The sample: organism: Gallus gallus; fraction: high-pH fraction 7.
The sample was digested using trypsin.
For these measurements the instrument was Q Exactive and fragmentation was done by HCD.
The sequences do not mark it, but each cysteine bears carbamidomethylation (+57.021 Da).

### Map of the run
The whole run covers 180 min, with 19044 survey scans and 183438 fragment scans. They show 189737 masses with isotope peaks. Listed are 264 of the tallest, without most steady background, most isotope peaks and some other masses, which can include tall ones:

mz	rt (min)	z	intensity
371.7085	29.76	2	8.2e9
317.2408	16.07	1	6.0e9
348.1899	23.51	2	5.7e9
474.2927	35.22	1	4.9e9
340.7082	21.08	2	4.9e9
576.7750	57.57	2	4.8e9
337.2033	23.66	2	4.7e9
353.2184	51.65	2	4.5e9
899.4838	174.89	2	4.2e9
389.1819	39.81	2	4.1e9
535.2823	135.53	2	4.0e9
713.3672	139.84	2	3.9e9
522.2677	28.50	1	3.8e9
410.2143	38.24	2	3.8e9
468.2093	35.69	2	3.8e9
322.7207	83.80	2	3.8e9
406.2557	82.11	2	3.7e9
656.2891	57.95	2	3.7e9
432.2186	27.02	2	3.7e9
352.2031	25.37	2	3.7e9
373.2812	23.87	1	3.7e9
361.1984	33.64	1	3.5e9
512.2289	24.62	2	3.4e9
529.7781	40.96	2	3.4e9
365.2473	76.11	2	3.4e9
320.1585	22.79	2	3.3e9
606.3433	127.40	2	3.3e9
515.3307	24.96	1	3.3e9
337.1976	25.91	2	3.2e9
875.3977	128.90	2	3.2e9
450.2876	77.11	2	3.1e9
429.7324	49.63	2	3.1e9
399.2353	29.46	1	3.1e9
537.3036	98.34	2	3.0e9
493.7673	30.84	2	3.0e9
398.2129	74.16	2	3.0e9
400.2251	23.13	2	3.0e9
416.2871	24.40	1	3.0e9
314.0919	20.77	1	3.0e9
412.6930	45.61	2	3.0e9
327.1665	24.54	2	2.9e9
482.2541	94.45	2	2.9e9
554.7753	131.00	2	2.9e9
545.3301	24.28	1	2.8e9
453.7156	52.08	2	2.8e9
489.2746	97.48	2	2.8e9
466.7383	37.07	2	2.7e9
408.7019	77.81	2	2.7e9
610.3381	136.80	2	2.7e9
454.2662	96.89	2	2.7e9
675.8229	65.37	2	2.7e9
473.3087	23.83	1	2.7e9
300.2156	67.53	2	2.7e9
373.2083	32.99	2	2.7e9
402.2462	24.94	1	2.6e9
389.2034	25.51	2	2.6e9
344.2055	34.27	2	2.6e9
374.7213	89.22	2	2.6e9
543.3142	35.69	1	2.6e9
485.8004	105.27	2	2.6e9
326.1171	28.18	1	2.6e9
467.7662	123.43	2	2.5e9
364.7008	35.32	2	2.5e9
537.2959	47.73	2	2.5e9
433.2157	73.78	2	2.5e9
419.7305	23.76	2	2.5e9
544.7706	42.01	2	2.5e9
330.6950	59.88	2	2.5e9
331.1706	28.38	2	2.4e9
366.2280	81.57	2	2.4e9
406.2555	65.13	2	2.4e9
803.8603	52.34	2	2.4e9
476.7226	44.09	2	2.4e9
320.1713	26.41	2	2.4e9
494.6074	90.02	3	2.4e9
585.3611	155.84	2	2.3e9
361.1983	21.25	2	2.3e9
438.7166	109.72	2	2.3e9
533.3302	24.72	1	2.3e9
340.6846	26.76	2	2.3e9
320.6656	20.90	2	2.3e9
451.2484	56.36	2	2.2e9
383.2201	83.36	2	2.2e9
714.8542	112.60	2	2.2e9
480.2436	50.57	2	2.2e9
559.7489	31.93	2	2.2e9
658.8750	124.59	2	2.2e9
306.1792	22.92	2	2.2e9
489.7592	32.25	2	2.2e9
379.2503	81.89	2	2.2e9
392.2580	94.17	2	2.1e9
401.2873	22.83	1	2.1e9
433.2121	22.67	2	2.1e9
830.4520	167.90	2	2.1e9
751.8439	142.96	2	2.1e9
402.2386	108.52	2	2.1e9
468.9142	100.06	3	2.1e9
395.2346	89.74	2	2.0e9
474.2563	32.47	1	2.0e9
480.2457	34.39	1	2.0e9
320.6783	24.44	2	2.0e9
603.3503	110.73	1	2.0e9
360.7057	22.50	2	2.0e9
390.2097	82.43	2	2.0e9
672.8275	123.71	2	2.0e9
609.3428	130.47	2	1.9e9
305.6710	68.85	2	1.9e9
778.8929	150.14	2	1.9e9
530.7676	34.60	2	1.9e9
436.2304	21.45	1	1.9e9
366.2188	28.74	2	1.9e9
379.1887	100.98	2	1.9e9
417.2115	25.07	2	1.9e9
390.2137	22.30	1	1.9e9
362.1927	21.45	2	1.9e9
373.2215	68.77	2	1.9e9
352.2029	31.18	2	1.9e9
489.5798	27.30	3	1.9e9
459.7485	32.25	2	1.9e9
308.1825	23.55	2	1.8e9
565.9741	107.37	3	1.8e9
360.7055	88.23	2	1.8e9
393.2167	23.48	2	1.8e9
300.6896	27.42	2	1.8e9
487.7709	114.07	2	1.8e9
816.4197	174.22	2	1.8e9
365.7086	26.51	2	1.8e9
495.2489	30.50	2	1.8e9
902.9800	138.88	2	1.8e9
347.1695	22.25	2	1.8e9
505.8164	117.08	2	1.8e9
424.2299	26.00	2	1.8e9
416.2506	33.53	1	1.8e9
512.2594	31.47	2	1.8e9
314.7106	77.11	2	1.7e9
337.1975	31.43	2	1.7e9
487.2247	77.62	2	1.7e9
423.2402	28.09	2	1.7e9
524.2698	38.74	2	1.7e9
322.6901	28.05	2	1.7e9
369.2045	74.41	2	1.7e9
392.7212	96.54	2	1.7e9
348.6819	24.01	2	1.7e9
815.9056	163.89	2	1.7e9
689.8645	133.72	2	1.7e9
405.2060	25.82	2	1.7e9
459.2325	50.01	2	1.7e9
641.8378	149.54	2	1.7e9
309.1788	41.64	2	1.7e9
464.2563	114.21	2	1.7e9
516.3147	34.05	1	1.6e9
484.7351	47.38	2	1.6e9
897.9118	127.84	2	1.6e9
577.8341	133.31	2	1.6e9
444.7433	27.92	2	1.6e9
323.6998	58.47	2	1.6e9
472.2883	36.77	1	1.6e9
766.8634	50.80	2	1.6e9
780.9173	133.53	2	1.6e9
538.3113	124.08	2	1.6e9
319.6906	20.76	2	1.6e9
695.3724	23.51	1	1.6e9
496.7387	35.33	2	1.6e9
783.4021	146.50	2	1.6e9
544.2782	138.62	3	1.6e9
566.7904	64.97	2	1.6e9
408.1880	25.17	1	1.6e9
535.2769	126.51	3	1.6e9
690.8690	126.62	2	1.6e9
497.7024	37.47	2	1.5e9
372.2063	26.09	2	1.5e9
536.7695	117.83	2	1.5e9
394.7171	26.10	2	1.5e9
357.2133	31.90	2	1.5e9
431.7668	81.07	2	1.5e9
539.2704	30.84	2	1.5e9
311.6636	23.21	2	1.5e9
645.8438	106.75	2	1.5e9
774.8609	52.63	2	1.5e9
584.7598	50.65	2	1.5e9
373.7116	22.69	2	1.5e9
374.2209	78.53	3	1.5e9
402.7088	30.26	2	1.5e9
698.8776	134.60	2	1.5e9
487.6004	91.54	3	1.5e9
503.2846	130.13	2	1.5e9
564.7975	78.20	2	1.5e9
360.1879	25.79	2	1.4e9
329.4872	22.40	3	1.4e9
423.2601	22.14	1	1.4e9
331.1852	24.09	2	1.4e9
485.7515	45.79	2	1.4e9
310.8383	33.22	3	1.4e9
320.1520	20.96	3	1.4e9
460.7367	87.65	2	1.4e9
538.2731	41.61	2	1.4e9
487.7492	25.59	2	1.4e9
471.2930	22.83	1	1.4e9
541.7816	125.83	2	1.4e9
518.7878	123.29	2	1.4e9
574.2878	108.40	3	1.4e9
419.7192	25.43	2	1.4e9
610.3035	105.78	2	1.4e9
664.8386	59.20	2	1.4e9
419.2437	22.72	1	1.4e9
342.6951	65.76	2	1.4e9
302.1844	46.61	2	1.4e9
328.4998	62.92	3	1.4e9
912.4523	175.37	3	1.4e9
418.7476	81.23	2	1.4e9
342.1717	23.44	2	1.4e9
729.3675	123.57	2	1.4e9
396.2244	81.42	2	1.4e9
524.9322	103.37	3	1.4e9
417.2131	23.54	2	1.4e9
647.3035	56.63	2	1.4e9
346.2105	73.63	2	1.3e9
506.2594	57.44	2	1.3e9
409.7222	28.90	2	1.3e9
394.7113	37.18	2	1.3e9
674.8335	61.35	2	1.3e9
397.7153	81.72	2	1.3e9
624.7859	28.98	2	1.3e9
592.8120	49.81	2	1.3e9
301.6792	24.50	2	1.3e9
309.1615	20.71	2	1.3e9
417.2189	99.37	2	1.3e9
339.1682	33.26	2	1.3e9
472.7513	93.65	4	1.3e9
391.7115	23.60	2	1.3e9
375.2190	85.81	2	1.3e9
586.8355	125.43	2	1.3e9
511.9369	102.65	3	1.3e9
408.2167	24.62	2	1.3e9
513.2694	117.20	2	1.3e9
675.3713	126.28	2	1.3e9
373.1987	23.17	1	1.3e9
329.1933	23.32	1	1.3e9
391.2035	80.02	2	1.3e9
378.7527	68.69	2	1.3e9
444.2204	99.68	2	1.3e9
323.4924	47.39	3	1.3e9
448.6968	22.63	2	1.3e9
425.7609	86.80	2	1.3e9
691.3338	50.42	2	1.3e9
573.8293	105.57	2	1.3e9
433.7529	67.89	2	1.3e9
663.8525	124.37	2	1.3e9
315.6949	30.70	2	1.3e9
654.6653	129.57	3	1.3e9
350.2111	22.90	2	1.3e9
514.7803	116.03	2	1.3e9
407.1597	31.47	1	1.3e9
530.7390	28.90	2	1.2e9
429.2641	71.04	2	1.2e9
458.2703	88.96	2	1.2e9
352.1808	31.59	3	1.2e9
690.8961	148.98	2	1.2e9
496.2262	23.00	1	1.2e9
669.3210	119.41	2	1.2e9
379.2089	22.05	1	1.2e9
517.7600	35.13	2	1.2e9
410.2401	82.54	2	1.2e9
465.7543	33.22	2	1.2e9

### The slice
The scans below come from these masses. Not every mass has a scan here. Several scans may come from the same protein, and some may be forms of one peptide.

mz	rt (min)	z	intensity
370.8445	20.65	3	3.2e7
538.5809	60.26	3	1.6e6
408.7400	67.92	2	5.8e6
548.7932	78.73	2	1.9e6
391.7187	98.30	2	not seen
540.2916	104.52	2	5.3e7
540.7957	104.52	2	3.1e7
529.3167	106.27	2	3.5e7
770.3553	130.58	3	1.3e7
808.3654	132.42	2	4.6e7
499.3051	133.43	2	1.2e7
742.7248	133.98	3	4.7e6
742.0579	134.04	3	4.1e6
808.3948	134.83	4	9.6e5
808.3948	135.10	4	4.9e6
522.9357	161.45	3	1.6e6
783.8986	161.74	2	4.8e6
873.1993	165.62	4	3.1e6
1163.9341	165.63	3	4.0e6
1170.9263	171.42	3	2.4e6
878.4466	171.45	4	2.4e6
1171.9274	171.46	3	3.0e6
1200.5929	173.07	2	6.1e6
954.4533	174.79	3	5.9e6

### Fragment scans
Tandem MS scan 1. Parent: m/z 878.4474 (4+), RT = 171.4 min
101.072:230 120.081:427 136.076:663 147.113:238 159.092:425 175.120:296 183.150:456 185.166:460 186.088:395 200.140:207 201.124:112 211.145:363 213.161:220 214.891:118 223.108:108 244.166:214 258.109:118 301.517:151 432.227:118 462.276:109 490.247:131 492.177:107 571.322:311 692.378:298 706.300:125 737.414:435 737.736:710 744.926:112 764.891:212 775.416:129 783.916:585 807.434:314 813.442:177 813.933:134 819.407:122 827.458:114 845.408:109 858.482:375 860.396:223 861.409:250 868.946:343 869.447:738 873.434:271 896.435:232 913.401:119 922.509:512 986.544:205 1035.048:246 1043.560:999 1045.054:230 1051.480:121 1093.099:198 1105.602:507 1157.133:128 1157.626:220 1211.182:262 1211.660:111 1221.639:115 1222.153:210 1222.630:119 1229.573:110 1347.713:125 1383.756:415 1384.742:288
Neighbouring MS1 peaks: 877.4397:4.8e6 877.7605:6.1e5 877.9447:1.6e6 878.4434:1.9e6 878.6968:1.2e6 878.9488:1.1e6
Ranked matches: {"GQEEYVLSYEQVNQQEVNYTRPVIVLGPMK": 0.90}
Protein: Disks large homolog 1 (DLG1, A0A1D5PT29)
Ion assignments: immonium Q 101.072; immonium Y 136.076; y1 147.113; b2 186.088; y4 432.227; b6 706.300; y15++ 858.482; y16++ 922.509; y17++ 986.544; y18-NH3++ 1035.048; y18++ 1043.560; b9-H2O 1051.480; y19++ 1093.099; y20++ 1157.133; y20++ isotope 1157.626; y21++ 1221.639

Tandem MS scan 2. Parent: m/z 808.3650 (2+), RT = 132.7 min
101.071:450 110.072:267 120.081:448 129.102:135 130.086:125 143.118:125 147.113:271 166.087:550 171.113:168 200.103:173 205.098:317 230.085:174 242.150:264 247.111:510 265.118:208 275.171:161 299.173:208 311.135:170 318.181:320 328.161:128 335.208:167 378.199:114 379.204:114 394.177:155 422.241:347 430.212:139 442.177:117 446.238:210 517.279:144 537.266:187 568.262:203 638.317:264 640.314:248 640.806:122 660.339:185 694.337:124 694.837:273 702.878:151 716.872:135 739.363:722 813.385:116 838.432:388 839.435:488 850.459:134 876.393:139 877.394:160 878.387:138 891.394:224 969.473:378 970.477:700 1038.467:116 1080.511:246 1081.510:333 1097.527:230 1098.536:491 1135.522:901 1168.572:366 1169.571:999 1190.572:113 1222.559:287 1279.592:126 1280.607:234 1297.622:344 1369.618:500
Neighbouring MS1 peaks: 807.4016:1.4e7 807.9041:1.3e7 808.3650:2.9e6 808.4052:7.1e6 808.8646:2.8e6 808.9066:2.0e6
Ranked matches: {"VM[+15.9949]FSPFGQIEECR": 0.90}
Protein: CUGBP Elav-like family member 1 (CELF1, Q5F3T7) (or a close relative)
Ion assignments: immonium Q 101.071; immonium F 120.081; b2 247.111; b3 394.177; y9++ 568.262; y7 891.394; y8 1038.467; y9 1135.522; y10 1222.559; y11 1369.618
Likely co-fragmented peptide: FGIQAQMVTTDFQK (2+, m/z 807.41): y1 147.113; b2 205.098; y2 275.171; b3 318.181; y3 422.241; b4 446.238; b5 517.279; y4 537.266; y5 638.317; y6 739.363; y7 838.432; y8 969.473; y9 1097.527; y10 1168.572

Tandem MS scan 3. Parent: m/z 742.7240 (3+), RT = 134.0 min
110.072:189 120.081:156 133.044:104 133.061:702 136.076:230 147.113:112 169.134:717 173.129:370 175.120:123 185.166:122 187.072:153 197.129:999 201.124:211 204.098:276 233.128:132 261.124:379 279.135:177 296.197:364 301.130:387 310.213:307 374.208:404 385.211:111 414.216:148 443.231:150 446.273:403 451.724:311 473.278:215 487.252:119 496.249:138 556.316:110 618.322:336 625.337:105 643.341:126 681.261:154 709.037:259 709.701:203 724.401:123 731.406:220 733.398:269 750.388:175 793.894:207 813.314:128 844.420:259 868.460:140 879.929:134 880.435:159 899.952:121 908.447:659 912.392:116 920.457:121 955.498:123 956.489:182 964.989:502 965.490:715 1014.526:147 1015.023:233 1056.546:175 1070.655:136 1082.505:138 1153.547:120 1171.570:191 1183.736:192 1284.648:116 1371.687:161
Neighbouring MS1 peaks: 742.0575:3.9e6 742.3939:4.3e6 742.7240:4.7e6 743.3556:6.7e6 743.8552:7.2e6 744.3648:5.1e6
Ranked matches: {"VPVLGATSQSLDTSHLGDLGTR isolated at M+2": 0.99}
Protein: Protein EFR3 homolog A (EFR3A, A0A8V0Y435)
Ion assignments: immonium H 110.072; a2 169.134; SL-CO internal 173.129; y1 175.120; b2 197.129; SL internal 201.124; b3 296.197; PVL internal 310.213; y4 446.273; y6 618.322; y21+++ 709.037; y7 731.406; y15++ 793.894; y16++ 844.420; y8 868.460; y17++ 879.929; y17++ isotope 880.435; y18++ 908.447; y9 955.498; y19++ 964.989; y19++ isotope 965.490; y20++ 1014.526; y20++ isotope 1015.023; y10 1056.546; y11 1171.570; y12 1284.648; y13 1371.687

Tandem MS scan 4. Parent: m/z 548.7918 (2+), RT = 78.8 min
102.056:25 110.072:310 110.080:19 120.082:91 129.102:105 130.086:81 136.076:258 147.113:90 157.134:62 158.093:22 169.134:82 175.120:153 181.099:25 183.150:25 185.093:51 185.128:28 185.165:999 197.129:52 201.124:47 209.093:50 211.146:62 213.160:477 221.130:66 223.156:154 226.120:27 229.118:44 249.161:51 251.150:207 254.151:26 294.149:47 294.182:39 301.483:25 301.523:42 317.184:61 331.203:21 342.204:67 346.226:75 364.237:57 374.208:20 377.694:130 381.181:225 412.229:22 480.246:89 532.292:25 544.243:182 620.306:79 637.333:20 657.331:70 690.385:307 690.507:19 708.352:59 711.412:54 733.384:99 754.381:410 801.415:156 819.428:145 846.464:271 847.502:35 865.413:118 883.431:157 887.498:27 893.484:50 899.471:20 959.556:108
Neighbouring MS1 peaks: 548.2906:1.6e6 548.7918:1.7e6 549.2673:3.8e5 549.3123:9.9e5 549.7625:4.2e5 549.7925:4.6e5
Ranked matches: {"LVEPLYSM[+15.9949]K isolated at M+1": 0.99}
Protein: Glucosamine-6-phosphate isomerase (GNPDA1, Q5ZLA0)
Ion assignments: immonium E 102.056; y1-H2O 129.102; y1-NH3 130.086; immonium Y 136.076; y1 147.113; PL-CO internal 183.150; a2 185.165; VE-CO internal 201.124; PL internal 211.146; b2 213.160; VE internal 229.118; y2 294.149; y3-CH4SO 317.184; b3 342.204; PLY internal 374.208; y6++ 377.694; y3 381.181; y4-CH4SO 480.246; y4 544.243; y5 657.331; y6-CH4SO 690.385; y6 754.381; y7-CH4SO 819.428; y7-H2O 865.413; y7 883.431

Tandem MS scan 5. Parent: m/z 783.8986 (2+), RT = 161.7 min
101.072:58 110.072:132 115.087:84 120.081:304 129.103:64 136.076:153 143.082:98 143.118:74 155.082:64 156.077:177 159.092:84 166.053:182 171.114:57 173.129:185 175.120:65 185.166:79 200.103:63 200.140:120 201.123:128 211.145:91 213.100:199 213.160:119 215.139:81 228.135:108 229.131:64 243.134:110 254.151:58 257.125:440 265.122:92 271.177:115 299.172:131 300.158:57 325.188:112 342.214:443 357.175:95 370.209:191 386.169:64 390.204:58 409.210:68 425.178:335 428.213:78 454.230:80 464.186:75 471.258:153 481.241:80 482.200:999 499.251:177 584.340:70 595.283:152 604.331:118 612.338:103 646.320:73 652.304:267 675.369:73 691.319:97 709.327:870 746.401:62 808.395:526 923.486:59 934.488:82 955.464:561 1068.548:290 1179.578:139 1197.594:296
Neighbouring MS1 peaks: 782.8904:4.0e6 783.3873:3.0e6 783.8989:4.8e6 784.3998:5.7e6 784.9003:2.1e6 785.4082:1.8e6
Ranked matches: {"AAGGIELFVGGIGPDGH": 0.99}
Protein: Glucosamine-6-phosphate isomerase (GNPDA1, Q5ZLA0)
Ion assignments: immonium H 110.072; a2 115.087; immonium F 120.081; b2 143.082; GI-CO internal 143.118; GP internal 155.082; y1 156.077; GI internal 171.114; b3 200.103; y2 213.100; IE-CO internal 215.139; GGI internal 228.135; a4 229.131; IE internal 243.134; b4 257.125; AGGI internal 299.172; GIE internal 300.158; GIGP internal 325.188; a5 342.214; GGIE internal 357.175; b5 370.209; ELF internal 390.204; y4 425.178; y5-H2O 464.186; a6 471.258; b6-H2O 481.241; y5 482.200; b6 499.251; a7 584.340; y6 595.283; b7 612.338; y7 652.304; y8-H2O 691.319; y8 709.327; y9 808.395; y10 955.464; y11 1068.548; y12-H2O 1179.578; y12 1197.594

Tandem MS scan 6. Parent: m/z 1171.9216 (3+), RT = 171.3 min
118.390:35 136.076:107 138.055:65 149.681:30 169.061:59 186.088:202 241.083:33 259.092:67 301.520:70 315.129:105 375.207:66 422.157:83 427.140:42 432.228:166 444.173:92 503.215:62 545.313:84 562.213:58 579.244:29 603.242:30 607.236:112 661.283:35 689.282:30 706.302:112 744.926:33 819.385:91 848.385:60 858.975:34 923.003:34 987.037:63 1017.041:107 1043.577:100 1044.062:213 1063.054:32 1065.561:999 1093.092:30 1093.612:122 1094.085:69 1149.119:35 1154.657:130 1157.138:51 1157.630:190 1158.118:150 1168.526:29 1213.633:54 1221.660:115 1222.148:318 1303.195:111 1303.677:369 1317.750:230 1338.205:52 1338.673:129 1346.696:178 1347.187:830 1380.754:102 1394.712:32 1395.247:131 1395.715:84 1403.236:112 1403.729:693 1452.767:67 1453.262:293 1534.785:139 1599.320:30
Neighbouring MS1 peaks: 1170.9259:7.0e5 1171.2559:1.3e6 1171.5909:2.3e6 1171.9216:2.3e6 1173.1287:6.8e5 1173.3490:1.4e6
Ranked matches: {"GQEEYVLSYEQVNQQEVN[+0.9840]YTRPVIVLGPMK isolated at M+2": 0.85, "anything else": 0.15}
Protein: Disks large homolog 1 (DLG1, A0A1D5PT29)
Ion assignments: immonium Y 136.076; b2-NH3 169.061; b2 186.088; EE-H2O internal 241.083; EE internal 259.092; b3 315.129; y3 375.207; EEY internal 422.157; b4-NH3 427.140; y4 432.228; b4 444.173; y5 545.313; a5 579.244; b5 607.236; b6-NH3 689.282; b6 706.302; y13++ 744.926; b7 819.385; y15++ 858.975; y16++ 923.003; y17++ 987.037; y18++ 1044.062; y20-NH3++ 1149.119; y20++ 1157.630; y21-NH3++ 1213.633; y21++ 1222.148; y22++ 1303.677; y23-NH3++ 1338.673; y23++ 1347.187; y24-H2O++ 1394.712; y24++ 1403.729; y25++ 1453.262; y26++ 1534.785; y27++ 1599.320

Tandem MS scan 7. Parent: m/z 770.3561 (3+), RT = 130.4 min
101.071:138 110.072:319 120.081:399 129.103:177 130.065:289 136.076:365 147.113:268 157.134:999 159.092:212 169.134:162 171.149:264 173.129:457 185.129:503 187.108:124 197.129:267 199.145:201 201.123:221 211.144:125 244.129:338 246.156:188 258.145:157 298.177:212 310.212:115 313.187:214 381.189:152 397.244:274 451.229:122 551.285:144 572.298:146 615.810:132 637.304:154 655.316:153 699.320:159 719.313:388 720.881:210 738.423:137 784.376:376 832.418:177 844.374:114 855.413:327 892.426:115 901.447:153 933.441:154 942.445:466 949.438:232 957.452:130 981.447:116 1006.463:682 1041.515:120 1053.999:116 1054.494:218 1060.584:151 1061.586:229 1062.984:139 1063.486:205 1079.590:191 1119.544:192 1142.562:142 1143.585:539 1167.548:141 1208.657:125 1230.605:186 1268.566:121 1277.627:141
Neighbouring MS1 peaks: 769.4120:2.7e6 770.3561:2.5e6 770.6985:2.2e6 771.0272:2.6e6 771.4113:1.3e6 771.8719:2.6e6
Ranked matches: {"AIEEGVNHMWTVSAFQQHPQ": 0.90}
Protein: Glucosamine-6-phosphate isomerase (GNPDA1, Q5ZLA0)
Ion assignments: immonium Q 101.071; immonium H 110.072; immonium F 120.081; a2 157.134; immonium W 159.092; b2 185.129; y2 244.129; VSA internal 258.145; y3 381.189; y5 637.304; y6 784.376; y7 855.413; y8 942.445; b9 981.447; y9 1041.515; y18++ 1062.984; y18++ isotope 1063.486; y10 1142.562; b11 1268.566

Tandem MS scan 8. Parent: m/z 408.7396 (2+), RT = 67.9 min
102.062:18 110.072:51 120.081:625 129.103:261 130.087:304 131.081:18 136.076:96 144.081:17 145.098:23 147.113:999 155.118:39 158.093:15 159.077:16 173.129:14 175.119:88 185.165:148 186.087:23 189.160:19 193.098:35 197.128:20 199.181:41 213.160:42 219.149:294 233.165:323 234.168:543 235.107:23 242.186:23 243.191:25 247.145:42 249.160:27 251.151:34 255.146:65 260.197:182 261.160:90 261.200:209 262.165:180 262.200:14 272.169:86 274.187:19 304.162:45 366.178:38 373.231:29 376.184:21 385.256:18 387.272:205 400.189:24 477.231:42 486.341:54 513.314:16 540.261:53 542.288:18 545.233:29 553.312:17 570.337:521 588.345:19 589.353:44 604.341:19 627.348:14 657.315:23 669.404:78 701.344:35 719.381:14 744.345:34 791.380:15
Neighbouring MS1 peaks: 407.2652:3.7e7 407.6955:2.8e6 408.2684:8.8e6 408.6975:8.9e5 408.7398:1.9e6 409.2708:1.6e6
Ranked matches: {"FVGQIPR": 0.50, "FVGQLPR": 0.50}
Protein: a variant or close relative of CUGBP Elav-like family member 1 (CELF1, Q5F3T7)
Ion assignments for the leading candidate: immonium F 120.081; y1-NH3 158.093; y1 175.119; a2 219.149; b2 247.145; y2-NH3 255.146; y2 272.169; b3 304.162; y3 385.256; y4 513.314; y5-NH3 553.312; y5 570.337; y6 669.404

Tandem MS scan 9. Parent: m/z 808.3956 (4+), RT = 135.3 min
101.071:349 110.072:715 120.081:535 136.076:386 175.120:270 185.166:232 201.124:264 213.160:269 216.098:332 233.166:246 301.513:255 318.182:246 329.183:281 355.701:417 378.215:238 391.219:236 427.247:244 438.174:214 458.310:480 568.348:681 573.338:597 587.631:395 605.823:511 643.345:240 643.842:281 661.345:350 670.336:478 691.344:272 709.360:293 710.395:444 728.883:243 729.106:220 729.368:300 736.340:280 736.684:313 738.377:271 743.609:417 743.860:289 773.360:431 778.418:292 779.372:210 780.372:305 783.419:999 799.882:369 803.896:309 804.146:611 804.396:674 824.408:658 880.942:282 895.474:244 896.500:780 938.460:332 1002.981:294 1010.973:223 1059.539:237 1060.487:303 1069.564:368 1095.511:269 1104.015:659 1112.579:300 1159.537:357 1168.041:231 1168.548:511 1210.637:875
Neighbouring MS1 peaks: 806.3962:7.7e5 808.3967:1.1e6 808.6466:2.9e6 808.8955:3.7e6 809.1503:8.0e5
Ranked matches: {"LFGHSQLIQSDEDIGDHQPFANAHDVLAR": 0.99}
Protein: Transmembrane protein 9B (TMEM9B, E1C0E5)
Ion assignments: immonium Q 101.071; immonium H 110.072; immonium F 120.081; y1 175.120; VL-CO internal 185.166; VL internal 213.160; SQ internal 216.098; a2 233.166; b3 318.182; SQL internal 329.183; y6++ 355.701; y7++ 391.219; GDHQ internal 438.174; y4 458.310; y5 573.338; y16+++ 587.631; y11++ 605.823; y12-NH3++ 661.345; b6 670.336; y6 710.395; y26++++ 729.106; y13-H2O++ 729.368; y20+++ 736.340; y13++ 738.377; b21+++ 779.372; b7 783.419; precursor-H2O++++ 803.896; precursor-NH3++++ 804.146; precursor-NH3++++ isotope 804.396; y15++ 824.408; y16++ 880.942; y8 895.474; b8 896.500; y17++ 938.460; y18++ 1002.981; b18++ 1010.973; y19++ 1060.487; y20-NH3++ 1095.511; y20++ 1104.015; b21-H2O++ 1159.537; y21++ 1168.041; b21++ 1168.548; y11 1210.637

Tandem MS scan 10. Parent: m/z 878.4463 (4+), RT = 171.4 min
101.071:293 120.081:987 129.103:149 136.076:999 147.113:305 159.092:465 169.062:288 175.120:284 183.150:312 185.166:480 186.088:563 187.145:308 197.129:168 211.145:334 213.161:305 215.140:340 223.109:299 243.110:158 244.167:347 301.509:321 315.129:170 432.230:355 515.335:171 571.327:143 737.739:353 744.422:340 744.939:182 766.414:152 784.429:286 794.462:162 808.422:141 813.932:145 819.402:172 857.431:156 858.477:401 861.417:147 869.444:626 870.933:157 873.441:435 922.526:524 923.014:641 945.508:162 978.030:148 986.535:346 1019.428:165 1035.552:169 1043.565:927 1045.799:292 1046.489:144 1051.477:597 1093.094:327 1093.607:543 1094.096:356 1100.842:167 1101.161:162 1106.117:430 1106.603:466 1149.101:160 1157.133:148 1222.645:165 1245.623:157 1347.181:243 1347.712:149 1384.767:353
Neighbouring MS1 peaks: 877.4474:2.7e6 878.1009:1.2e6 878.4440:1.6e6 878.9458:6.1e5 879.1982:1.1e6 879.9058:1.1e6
Same precursor as scan 1 and at about the same time. The peaks in common include scan 1's y1, y4, y15++, y16++, y17++, y18++, y19++ and y20++.
Ranked matches: {"GQEEYVLSYEQVNQQEVNYTRPVIVLGPMK": 0.90}
Protein: Disks large homolog 1 (DLG1, A0A1D5PT29)
Ion assignments: immonium Q 101.071; y1-H2O 129.103; immonium Y 136.076; y1 147.113; b2-NH3 169.062; b2 186.088; b3 315.129; y4 432.230; y13++ 744.422; b7 819.402; y15++ 858.477; y16++ 922.526; y17-NH3++ 978.030; y17++ 986.535; y18++ 1043.565; b9-H2O 1051.477; y19++ 1093.094; y20++ 1157.133

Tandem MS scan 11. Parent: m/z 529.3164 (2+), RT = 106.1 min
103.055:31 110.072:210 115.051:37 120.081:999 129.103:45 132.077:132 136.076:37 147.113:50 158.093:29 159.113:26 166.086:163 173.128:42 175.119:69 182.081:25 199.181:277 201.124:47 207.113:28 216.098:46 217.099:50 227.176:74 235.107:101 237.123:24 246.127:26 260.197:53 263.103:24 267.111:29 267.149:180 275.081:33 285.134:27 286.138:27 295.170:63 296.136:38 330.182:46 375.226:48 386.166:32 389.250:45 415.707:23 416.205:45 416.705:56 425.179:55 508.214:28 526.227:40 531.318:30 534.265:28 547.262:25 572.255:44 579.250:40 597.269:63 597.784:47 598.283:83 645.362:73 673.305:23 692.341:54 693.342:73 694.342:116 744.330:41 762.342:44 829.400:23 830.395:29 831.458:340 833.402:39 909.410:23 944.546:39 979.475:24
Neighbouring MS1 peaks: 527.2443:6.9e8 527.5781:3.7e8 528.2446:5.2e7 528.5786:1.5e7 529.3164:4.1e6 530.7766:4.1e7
Ranked matches: {"IISVNGVDLK": 0.99}
Protein: Disks large homolog 1 (DLG1, A0A1D5PT29)
Ion assignments: y1-H2O 129.103; y1 147.113; a2 199.181; b2 227.176; y2 260.197; y3 375.226; NGVD internal 386.166; y5 531.318; y6 645.362; y8 831.458; y9 944.546

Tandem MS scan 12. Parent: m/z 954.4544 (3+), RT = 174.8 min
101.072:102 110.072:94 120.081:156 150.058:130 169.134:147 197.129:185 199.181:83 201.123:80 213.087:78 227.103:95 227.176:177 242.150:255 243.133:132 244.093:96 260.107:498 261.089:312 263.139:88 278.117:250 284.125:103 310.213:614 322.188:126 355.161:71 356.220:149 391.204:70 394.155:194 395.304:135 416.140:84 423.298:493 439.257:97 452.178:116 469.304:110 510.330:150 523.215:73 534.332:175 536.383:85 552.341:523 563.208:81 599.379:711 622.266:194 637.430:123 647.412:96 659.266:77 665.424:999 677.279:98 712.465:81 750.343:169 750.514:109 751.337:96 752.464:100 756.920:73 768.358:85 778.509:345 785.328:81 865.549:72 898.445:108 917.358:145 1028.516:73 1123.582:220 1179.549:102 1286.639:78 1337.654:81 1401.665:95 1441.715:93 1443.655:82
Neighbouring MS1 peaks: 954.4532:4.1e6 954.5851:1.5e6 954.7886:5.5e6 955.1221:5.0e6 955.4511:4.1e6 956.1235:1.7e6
Ranked matches: {"EGPEGANLFIYHLPQEFGDQDILQM": 0.45, "EGPEGANLFIYHLPQEFGDQDLLQM": 0.45}
Protein: CUGBP Elav-like family member 1 (CELF1, Q5F3T7) (or a close relative)
Ion assignments for the leading candidate: immonium Q 101.072; immonium H 110.072; immonium F 120.081; y1 150.058; y2-H2O 260.107; y2-NH3 261.089; y2 278.117; b3 284.125; y3 391.204; b5-H2O 452.178; b6-H2O 523.215; b8-H2O 750.343; b8-NH3 751.337; b8 768.358; b16++ 898.445; b10 1028.516; b21++ 1179.549; b13 1441.715

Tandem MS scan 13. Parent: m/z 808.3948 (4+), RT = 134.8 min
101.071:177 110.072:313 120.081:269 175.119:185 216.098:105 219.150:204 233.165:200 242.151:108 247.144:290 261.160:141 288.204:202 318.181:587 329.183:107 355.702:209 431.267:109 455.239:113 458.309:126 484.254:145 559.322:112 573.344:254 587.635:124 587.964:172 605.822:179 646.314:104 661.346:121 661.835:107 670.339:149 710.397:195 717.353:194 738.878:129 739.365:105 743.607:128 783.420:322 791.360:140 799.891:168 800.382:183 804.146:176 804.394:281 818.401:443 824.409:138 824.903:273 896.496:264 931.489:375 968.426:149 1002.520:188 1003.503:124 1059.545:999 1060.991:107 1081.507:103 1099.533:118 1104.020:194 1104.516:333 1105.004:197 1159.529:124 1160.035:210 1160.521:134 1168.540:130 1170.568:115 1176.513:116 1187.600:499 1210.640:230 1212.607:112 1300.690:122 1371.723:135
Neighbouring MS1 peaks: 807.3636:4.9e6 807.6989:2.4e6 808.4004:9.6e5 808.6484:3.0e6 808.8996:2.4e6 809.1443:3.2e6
Same precursor as scan 9. The peaks in common include scan 9's y5, y6, y6++, y11, y11++, y15++, y16+++ and y20++.
Ranked matches: {"LFGHSQLIQSDEDIGDHQPFANAHDVLAR": 0.99}
Protein: Transmembrane protein 9B (TMEM9B, E1C0E5)
Ion assignments: immonium Q 101.071; immonium H 110.072; immonium F 120.081; y1 175.119; a2 233.165; b2 261.160; b3 318.181; SQL internal 329.183; y6++ 355.702; b4 455.239; y4 458.309; y5 573.344; y16+++ 587.635; y11++ 605.822; y12-NH3++ 661.346; b6 670.339; y6 710.397; b7 783.420; precursor-NH3++++ 804.146; precursor-NH3++++ isotope 804.394; y15++ 824.409; y15++ isotope 824.903; b8 896.496; y20++ 1104.020; y20++ isotope 1104.516; b21-H2O++ 1159.529; b21-NH3++ 1160.035; b21++ 1168.540; y11 1210.640

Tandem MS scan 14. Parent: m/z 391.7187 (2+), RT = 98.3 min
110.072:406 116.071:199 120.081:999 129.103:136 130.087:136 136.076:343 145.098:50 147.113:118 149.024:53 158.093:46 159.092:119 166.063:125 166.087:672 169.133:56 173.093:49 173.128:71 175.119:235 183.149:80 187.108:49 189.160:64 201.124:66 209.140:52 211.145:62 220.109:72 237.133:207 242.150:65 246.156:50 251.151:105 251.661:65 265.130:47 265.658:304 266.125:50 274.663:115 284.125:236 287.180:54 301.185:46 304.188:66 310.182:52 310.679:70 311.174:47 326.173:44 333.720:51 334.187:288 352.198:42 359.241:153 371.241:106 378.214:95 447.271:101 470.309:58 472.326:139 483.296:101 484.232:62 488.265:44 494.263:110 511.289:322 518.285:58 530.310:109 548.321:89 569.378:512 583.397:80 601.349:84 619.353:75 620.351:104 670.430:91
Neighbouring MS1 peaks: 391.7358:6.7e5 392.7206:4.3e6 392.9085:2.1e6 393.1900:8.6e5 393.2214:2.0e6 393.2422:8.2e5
Ranked matches: not identified

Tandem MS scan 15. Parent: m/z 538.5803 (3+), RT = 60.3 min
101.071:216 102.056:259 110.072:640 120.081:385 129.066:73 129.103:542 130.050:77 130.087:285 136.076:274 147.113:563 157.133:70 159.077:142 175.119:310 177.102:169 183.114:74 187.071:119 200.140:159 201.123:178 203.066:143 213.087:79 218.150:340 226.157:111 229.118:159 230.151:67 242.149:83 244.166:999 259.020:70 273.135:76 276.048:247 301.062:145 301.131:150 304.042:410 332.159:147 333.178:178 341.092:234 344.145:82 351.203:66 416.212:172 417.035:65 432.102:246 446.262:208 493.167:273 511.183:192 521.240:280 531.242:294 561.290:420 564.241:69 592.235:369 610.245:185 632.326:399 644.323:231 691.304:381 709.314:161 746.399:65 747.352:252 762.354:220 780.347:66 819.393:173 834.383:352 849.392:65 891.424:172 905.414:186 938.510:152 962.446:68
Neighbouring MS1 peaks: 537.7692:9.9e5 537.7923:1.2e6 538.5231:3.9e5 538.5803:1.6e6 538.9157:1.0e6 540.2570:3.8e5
Ranked matches: {"EDEHVVASDADLDAK": 0.99}
Protein: Islet cell autoantigen 1 (ICA1, Q05084, Homo sapiens)
Ion assignments: a1 102.056; immonium H 110.072; y1-H2O 129.103; y1-NH3 130.087; y1 147.113; AS internal 159.077; DA internal 187.071; y2-H2O 200.140; y2-NH3 201.123; SD internal 203.066; y2 218.150; DL internal 229.118; y3 333.178; DLD internal 344.145; y4 446.262; b4-H2O 493.167; b4 511.183; y5 561.290; b5-H2O 592.235; b5 610.245; y6 632.326; b6-H2O 691.304; b6 709.314; y7 747.352; b7 780.347; y8 834.383; y9 905.414

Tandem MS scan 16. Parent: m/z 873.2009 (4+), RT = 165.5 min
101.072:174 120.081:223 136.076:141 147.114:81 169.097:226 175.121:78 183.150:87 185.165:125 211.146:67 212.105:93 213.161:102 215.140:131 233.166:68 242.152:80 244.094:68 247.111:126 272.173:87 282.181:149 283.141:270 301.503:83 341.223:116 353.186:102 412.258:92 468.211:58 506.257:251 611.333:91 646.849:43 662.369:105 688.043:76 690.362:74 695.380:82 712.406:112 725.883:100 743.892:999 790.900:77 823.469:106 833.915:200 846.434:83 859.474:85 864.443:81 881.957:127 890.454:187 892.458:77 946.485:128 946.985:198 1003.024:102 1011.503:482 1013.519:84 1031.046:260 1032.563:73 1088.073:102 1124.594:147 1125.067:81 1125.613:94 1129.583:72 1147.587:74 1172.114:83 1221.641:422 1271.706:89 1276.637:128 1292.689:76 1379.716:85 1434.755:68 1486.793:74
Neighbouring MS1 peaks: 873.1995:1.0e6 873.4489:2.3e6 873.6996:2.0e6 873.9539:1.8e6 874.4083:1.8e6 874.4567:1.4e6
Ranked matches: {"VIQAQTAFSSNPANPAILSEASAPIPHDGGLYPR": 0.99}
Protein: Syndecan binding protein (SDCBP, A0A8V0X7P4)
Ion assignments: immonium Q 101.072; immonium F 120.081; immonium Y 136.076; PA internal 169.097; y1 175.121; PI-CO internal 183.150; a2 185.165; PI internal 211.146; NP internal 212.105; b2 213.161; IQ internal 242.152; y2 272.173; PAI internal 282.181; NPA internal 283.141; b3 341.223; b4 412.258; y9++ 506.257; y11++ 611.333; y12++ 646.849; y6 662.369; y13++ 690.362; b7-NH3 695.380; b7 712.406; y14++ 725.883; y16++ 833.915; b8 859.474; y17-NH3++ 881.957; y17++ 890.454; b9 946.485; y18++ 946.985; y9 1011.503; y20++ 1031.046; y21++ 1088.073; y10 1124.594; b11-H2O 1129.583; b11 1147.587; y23++ 1172.114; y11 1221.641; y12 1292.689; y13 1379.716

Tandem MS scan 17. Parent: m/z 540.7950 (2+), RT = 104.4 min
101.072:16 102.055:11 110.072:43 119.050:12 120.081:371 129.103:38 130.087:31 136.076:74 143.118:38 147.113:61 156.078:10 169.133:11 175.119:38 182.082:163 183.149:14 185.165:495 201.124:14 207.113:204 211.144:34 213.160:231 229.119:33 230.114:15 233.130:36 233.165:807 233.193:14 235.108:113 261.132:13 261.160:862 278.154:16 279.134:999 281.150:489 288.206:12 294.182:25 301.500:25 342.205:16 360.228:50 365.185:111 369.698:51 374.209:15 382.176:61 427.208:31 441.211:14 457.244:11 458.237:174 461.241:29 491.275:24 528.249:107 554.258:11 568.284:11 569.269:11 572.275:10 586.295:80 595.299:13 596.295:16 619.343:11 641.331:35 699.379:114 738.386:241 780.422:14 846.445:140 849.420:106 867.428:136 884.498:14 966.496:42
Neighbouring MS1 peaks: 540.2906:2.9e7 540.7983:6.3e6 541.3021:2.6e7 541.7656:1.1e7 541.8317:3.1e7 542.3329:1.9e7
Ranked matches: {"LVEPLYSMK isolated at M+1": 0.99}
Protein: Glucosamine-6-phosphate isomerase (GNPDA1, Q5ZLA0)
Ion assignments: immonium E 102.055; y1-H2O 129.103; y1-NH3 130.087; immonium Y 136.076; y1 147.113; a2 185.165; b2 213.160; y2 278.154; b3 342.205; y3 365.185; y6++ 369.698; PLY internal 374.209; PLYS internal 461.241; y4 528.249; y5 641.331; y6 738.386; y7-H2O 849.420; y7 867.428; y8 966.496

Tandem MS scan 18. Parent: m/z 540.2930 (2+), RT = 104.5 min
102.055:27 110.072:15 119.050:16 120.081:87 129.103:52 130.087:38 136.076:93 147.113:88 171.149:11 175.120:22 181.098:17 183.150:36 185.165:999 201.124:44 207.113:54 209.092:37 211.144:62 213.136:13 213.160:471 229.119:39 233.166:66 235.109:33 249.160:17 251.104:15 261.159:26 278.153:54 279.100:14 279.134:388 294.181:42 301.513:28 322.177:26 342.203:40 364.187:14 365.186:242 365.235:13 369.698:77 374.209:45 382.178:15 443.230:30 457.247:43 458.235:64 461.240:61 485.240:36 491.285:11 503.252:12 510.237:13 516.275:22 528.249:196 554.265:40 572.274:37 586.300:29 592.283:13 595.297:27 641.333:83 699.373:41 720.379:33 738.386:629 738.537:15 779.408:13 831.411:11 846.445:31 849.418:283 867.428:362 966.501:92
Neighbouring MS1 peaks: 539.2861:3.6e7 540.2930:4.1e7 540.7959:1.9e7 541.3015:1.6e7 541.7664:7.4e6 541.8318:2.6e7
Ranked matches: {"LVEPLYSMK": 0.99}
Protein: Glucosamine-6-phosphate isomerase (GNPDA1, Q5ZLA0)
Ion assignments: immonium E 102.055; y1-H2O 129.103; y1-NH3 130.087; immonium Y 136.076; y1 147.113; PL-CO internal 183.150; a2 185.165; VE-CO internal 201.124; PL internal 211.144; b2 213.160; VE internal 229.119; YS internal 251.104; y2 278.153; b3 342.203; LYS internal 364.187; y3 365.186; y6++ 369.698; PLY internal 374.209; PLYS internal 461.240; EPLY internal 503.252; y4-H2O 510.237; y4 528.249; PLYSM internal 592.283; y5 641.333; y6-H2O 720.379; y6 738.386; y7-H2O 849.418; y7 867.428; y8 966.501

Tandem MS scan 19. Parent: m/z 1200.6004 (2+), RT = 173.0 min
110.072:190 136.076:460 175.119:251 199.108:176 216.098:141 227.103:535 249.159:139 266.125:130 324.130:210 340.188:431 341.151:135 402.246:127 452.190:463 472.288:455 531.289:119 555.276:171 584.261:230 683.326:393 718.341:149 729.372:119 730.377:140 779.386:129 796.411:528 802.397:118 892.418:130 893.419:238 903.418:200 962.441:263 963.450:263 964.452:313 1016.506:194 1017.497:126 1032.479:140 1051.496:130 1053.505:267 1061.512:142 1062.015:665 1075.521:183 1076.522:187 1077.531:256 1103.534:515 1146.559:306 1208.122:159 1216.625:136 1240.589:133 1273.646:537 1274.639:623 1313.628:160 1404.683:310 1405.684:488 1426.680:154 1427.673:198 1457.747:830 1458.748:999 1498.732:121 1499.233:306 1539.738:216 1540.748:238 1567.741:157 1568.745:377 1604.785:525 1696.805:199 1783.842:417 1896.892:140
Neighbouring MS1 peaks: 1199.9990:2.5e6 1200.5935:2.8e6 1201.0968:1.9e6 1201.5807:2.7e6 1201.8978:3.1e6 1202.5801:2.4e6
Ranked matches: {"LYPELSQ[+0.9840]YMGLSLNEEEVQR isolated at M+1": 0.85, "LYPELSQYMGLSLNEEEVQR isolated at M+2": 0.05}
Protein: Syndecan binding protein (SDCBP, A0A8V0X7P4)
Ion assignments for the leading candidate: immonium Y 136.076; y1 175.119; a2 249.159; PEL internal 340.188; y3 402.246; y4 531.289; y15++ 892.418; y7 903.418; y8 1016.506; y18-NH3++ 1053.505; y18++ 1062.015; y9 1103.534; y10 1216.625; y11 1273.646; y11 isotope 1274.639; y12 1404.683; y12 isotope 1405.684; y13 1567.741; y13 isotope 1568.745; y14 1696.805; y15 1783.842; y16 1896.892

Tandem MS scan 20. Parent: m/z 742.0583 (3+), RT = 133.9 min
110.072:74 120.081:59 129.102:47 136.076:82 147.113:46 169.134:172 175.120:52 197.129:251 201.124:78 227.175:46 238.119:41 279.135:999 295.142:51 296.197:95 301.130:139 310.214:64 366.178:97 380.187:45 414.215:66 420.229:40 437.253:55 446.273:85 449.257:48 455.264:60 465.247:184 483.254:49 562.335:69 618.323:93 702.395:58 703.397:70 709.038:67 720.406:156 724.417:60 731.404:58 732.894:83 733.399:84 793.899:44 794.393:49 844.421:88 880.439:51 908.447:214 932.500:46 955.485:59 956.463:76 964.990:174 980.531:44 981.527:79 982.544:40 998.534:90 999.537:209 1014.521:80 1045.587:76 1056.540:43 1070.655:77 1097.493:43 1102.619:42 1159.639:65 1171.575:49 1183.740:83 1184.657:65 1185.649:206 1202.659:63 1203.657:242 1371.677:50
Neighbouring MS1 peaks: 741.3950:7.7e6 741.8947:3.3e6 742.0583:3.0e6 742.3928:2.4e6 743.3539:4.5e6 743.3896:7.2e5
Ranked matches: {"VPVLGATSQSLDTSHLGDLGTR": 0.99}
Protein: Protein EFR3 homolog A (EFR3A, A0A8V0Y435)
Ion assignments: immonium H 110.072; a2 169.134; y1 175.120; b2 197.129; b3 296.197; PVL internal 310.214; y4 446.273; y6 618.323; y21+++ 709.038; y7 731.404; y15++ 793.899; y16++ 844.421; y18++ 908.447; y9 955.485; y19-NH3++ 956.463; y19++ 964.990; y20++ 1014.521; y10 1056.540; y11 1171.575; y13 1371.677

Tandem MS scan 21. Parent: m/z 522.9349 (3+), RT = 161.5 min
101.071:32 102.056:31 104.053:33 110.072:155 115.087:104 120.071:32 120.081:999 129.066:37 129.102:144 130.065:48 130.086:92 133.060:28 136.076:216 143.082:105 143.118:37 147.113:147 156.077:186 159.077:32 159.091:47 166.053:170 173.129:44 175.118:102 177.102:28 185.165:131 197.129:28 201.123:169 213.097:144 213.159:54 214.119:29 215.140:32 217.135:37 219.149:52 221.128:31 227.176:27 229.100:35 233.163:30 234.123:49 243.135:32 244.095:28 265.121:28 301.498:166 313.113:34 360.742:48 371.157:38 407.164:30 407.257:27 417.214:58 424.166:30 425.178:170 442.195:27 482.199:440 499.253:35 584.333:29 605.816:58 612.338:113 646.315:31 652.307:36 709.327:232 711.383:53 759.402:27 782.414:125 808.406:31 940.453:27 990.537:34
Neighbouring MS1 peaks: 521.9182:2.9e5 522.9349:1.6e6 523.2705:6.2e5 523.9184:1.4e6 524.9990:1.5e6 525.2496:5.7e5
Same neutral mass as scan 5, at another charge and at about the same time. Shared peaks include scan 5's b7, y1, y2, y4, y5, y7, y8 and y9.
Ranked matches: {"AAGGIELFVGGIGPDGH": 0.99}
Protein: Glucosamine-6-phosphate isomerase (GNPDA1, Q5ZLA0)
Ion assignments: AG-CO internal 101.071; immonium E 102.056; immonium H 110.072; a2 115.087; immonium F 120.081; AG internal 129.066; b2 143.082; y1 156.077; y2 213.097; VGG internal 214.119; IE-CO internal 215.140; IE internal 243.135; y4-H2O 407.164; y4 425.178; y5 482.199; b6 499.253; b7 612.338; y7 652.307; y8 709.327; b8 759.402; y9 808.406

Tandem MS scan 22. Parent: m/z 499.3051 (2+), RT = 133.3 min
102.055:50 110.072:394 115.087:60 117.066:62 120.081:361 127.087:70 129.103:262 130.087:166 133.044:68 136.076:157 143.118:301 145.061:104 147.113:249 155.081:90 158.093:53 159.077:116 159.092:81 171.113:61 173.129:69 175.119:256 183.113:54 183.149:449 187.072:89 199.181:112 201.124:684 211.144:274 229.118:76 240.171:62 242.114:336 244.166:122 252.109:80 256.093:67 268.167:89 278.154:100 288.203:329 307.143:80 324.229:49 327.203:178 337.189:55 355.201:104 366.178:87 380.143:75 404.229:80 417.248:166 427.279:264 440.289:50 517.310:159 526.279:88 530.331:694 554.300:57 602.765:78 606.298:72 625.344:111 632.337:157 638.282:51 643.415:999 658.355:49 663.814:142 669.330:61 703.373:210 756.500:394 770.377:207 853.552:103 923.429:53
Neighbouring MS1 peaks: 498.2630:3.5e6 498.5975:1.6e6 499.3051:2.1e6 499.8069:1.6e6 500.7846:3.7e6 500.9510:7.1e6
Ranked matches: {"SGPLLIELR": 0.99}
Protein: Calpain 7 (CAPN7, A0A8V0Z0N6)
Ion assignments: immonium E 102.055; a2 117.066; b2 145.061; y1-NH3 158.093; y1 175.119; b3 242.114; GPL internal 268.167; y2 288.203; PLL internal 324.229; a4 327.203; b4-H2O 337.189; b4 355.201; y3 417.248; y7++ 427.279; y4 530.331; y5 643.415; y6 756.500; y7 853.552

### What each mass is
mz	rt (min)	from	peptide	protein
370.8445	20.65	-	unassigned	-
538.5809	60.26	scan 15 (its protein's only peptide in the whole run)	EDEHVVASDADLDAK	ICA1 (rests on one peptide)
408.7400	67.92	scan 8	FVGQIPR (I or L uncertain)	a variant or close relative of CELF1
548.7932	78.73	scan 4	LVEPLYSM[+15.9949]K isolated at M+1	GNPDA1
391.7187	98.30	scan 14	unassigned	-
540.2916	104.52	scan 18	LVEPLYSMK	GNPDA1
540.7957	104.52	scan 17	LVEPLYSMK isolated at M+1	GNPDA1
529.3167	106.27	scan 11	IISVNGVDLK	DLG1
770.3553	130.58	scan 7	AIEEGVNHMWTVSAFQQHPQ	GNPDA1
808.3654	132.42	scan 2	VM[+15.9949]FSPFGQIEECR	CELF1 (or a close relative)
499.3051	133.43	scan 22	SGPLLIELR	CAPN7
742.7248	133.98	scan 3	VPVLGATSQSLDTSHLGDLGTR isolated at M+2	EFR3A
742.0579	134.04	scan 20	VPVLGATSQSLDTSHLGDLGTR	EFR3A
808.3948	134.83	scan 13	LFGHSQLIQSDEDIGDHQPFANAHDVLAR	TMEM9B
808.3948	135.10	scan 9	LFGHSQLIQSDEDIGDHQPFANAHDVLAR	TMEM9B
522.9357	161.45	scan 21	AAGGIELFVGGIGPDGH	GNPDA1
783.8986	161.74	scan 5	AAGGIELFVGGIGPDGH	GNPDA1
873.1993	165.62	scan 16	VIQAQTAFSSNPANPAILSEASAPIPHDGGLYPR	SDCBP
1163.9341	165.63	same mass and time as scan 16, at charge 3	VIQAQTAFSSNPANPAILSEASAPIPHDGGLYPR	SDCBP
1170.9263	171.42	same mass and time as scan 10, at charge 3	GQEEYVLSYEQVNQQEVNYTRPVIVLGPMK	DLG1
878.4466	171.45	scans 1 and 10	GQEEYVLSYEQVNQQEVNYTRPVIVLGPMK	DLG1
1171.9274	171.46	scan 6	GQEEYVLSYEQVNQQEVN[+0.9840]YTRPVIVLGPMK isolated at M+2	DLG1
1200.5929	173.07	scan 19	LYPELSQ[+0.9840]YMGLSLNEEEVQR isolated at M+1	SDCBP
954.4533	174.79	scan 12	EGPEGANLFIYHLPQEFGDQDILQM (I or L uncertain)	CELF1 (or a close relative)

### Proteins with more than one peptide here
- Scans 1, 6, 10 and 11: 2 peptides of Disks large homolog 1 (DLG1, A0A1D5PT29). These scans cover residues 514-523 and 698-727 of its 907 residues.
- Scans 2, 8 and 12: 3 peptides of CUGBP Elav-like family member 1 (CELF1, Q5F3T7) or of its close relatives.
- Scans 4, 5, 7, 17, 18 and 21: 3 peptides of Glucosamine-6-phosphate isomerase (GNPDA1, Q5ZLA0). These scans cover residues 127-143, 215-234 and 265-273 of its 288 residues.
- Scans 16 and 19: 2 peptides of Syndecan binding protein (SDCBP, A0A8V0X7P4). These scans cover residues 48-101 of its 327 residues.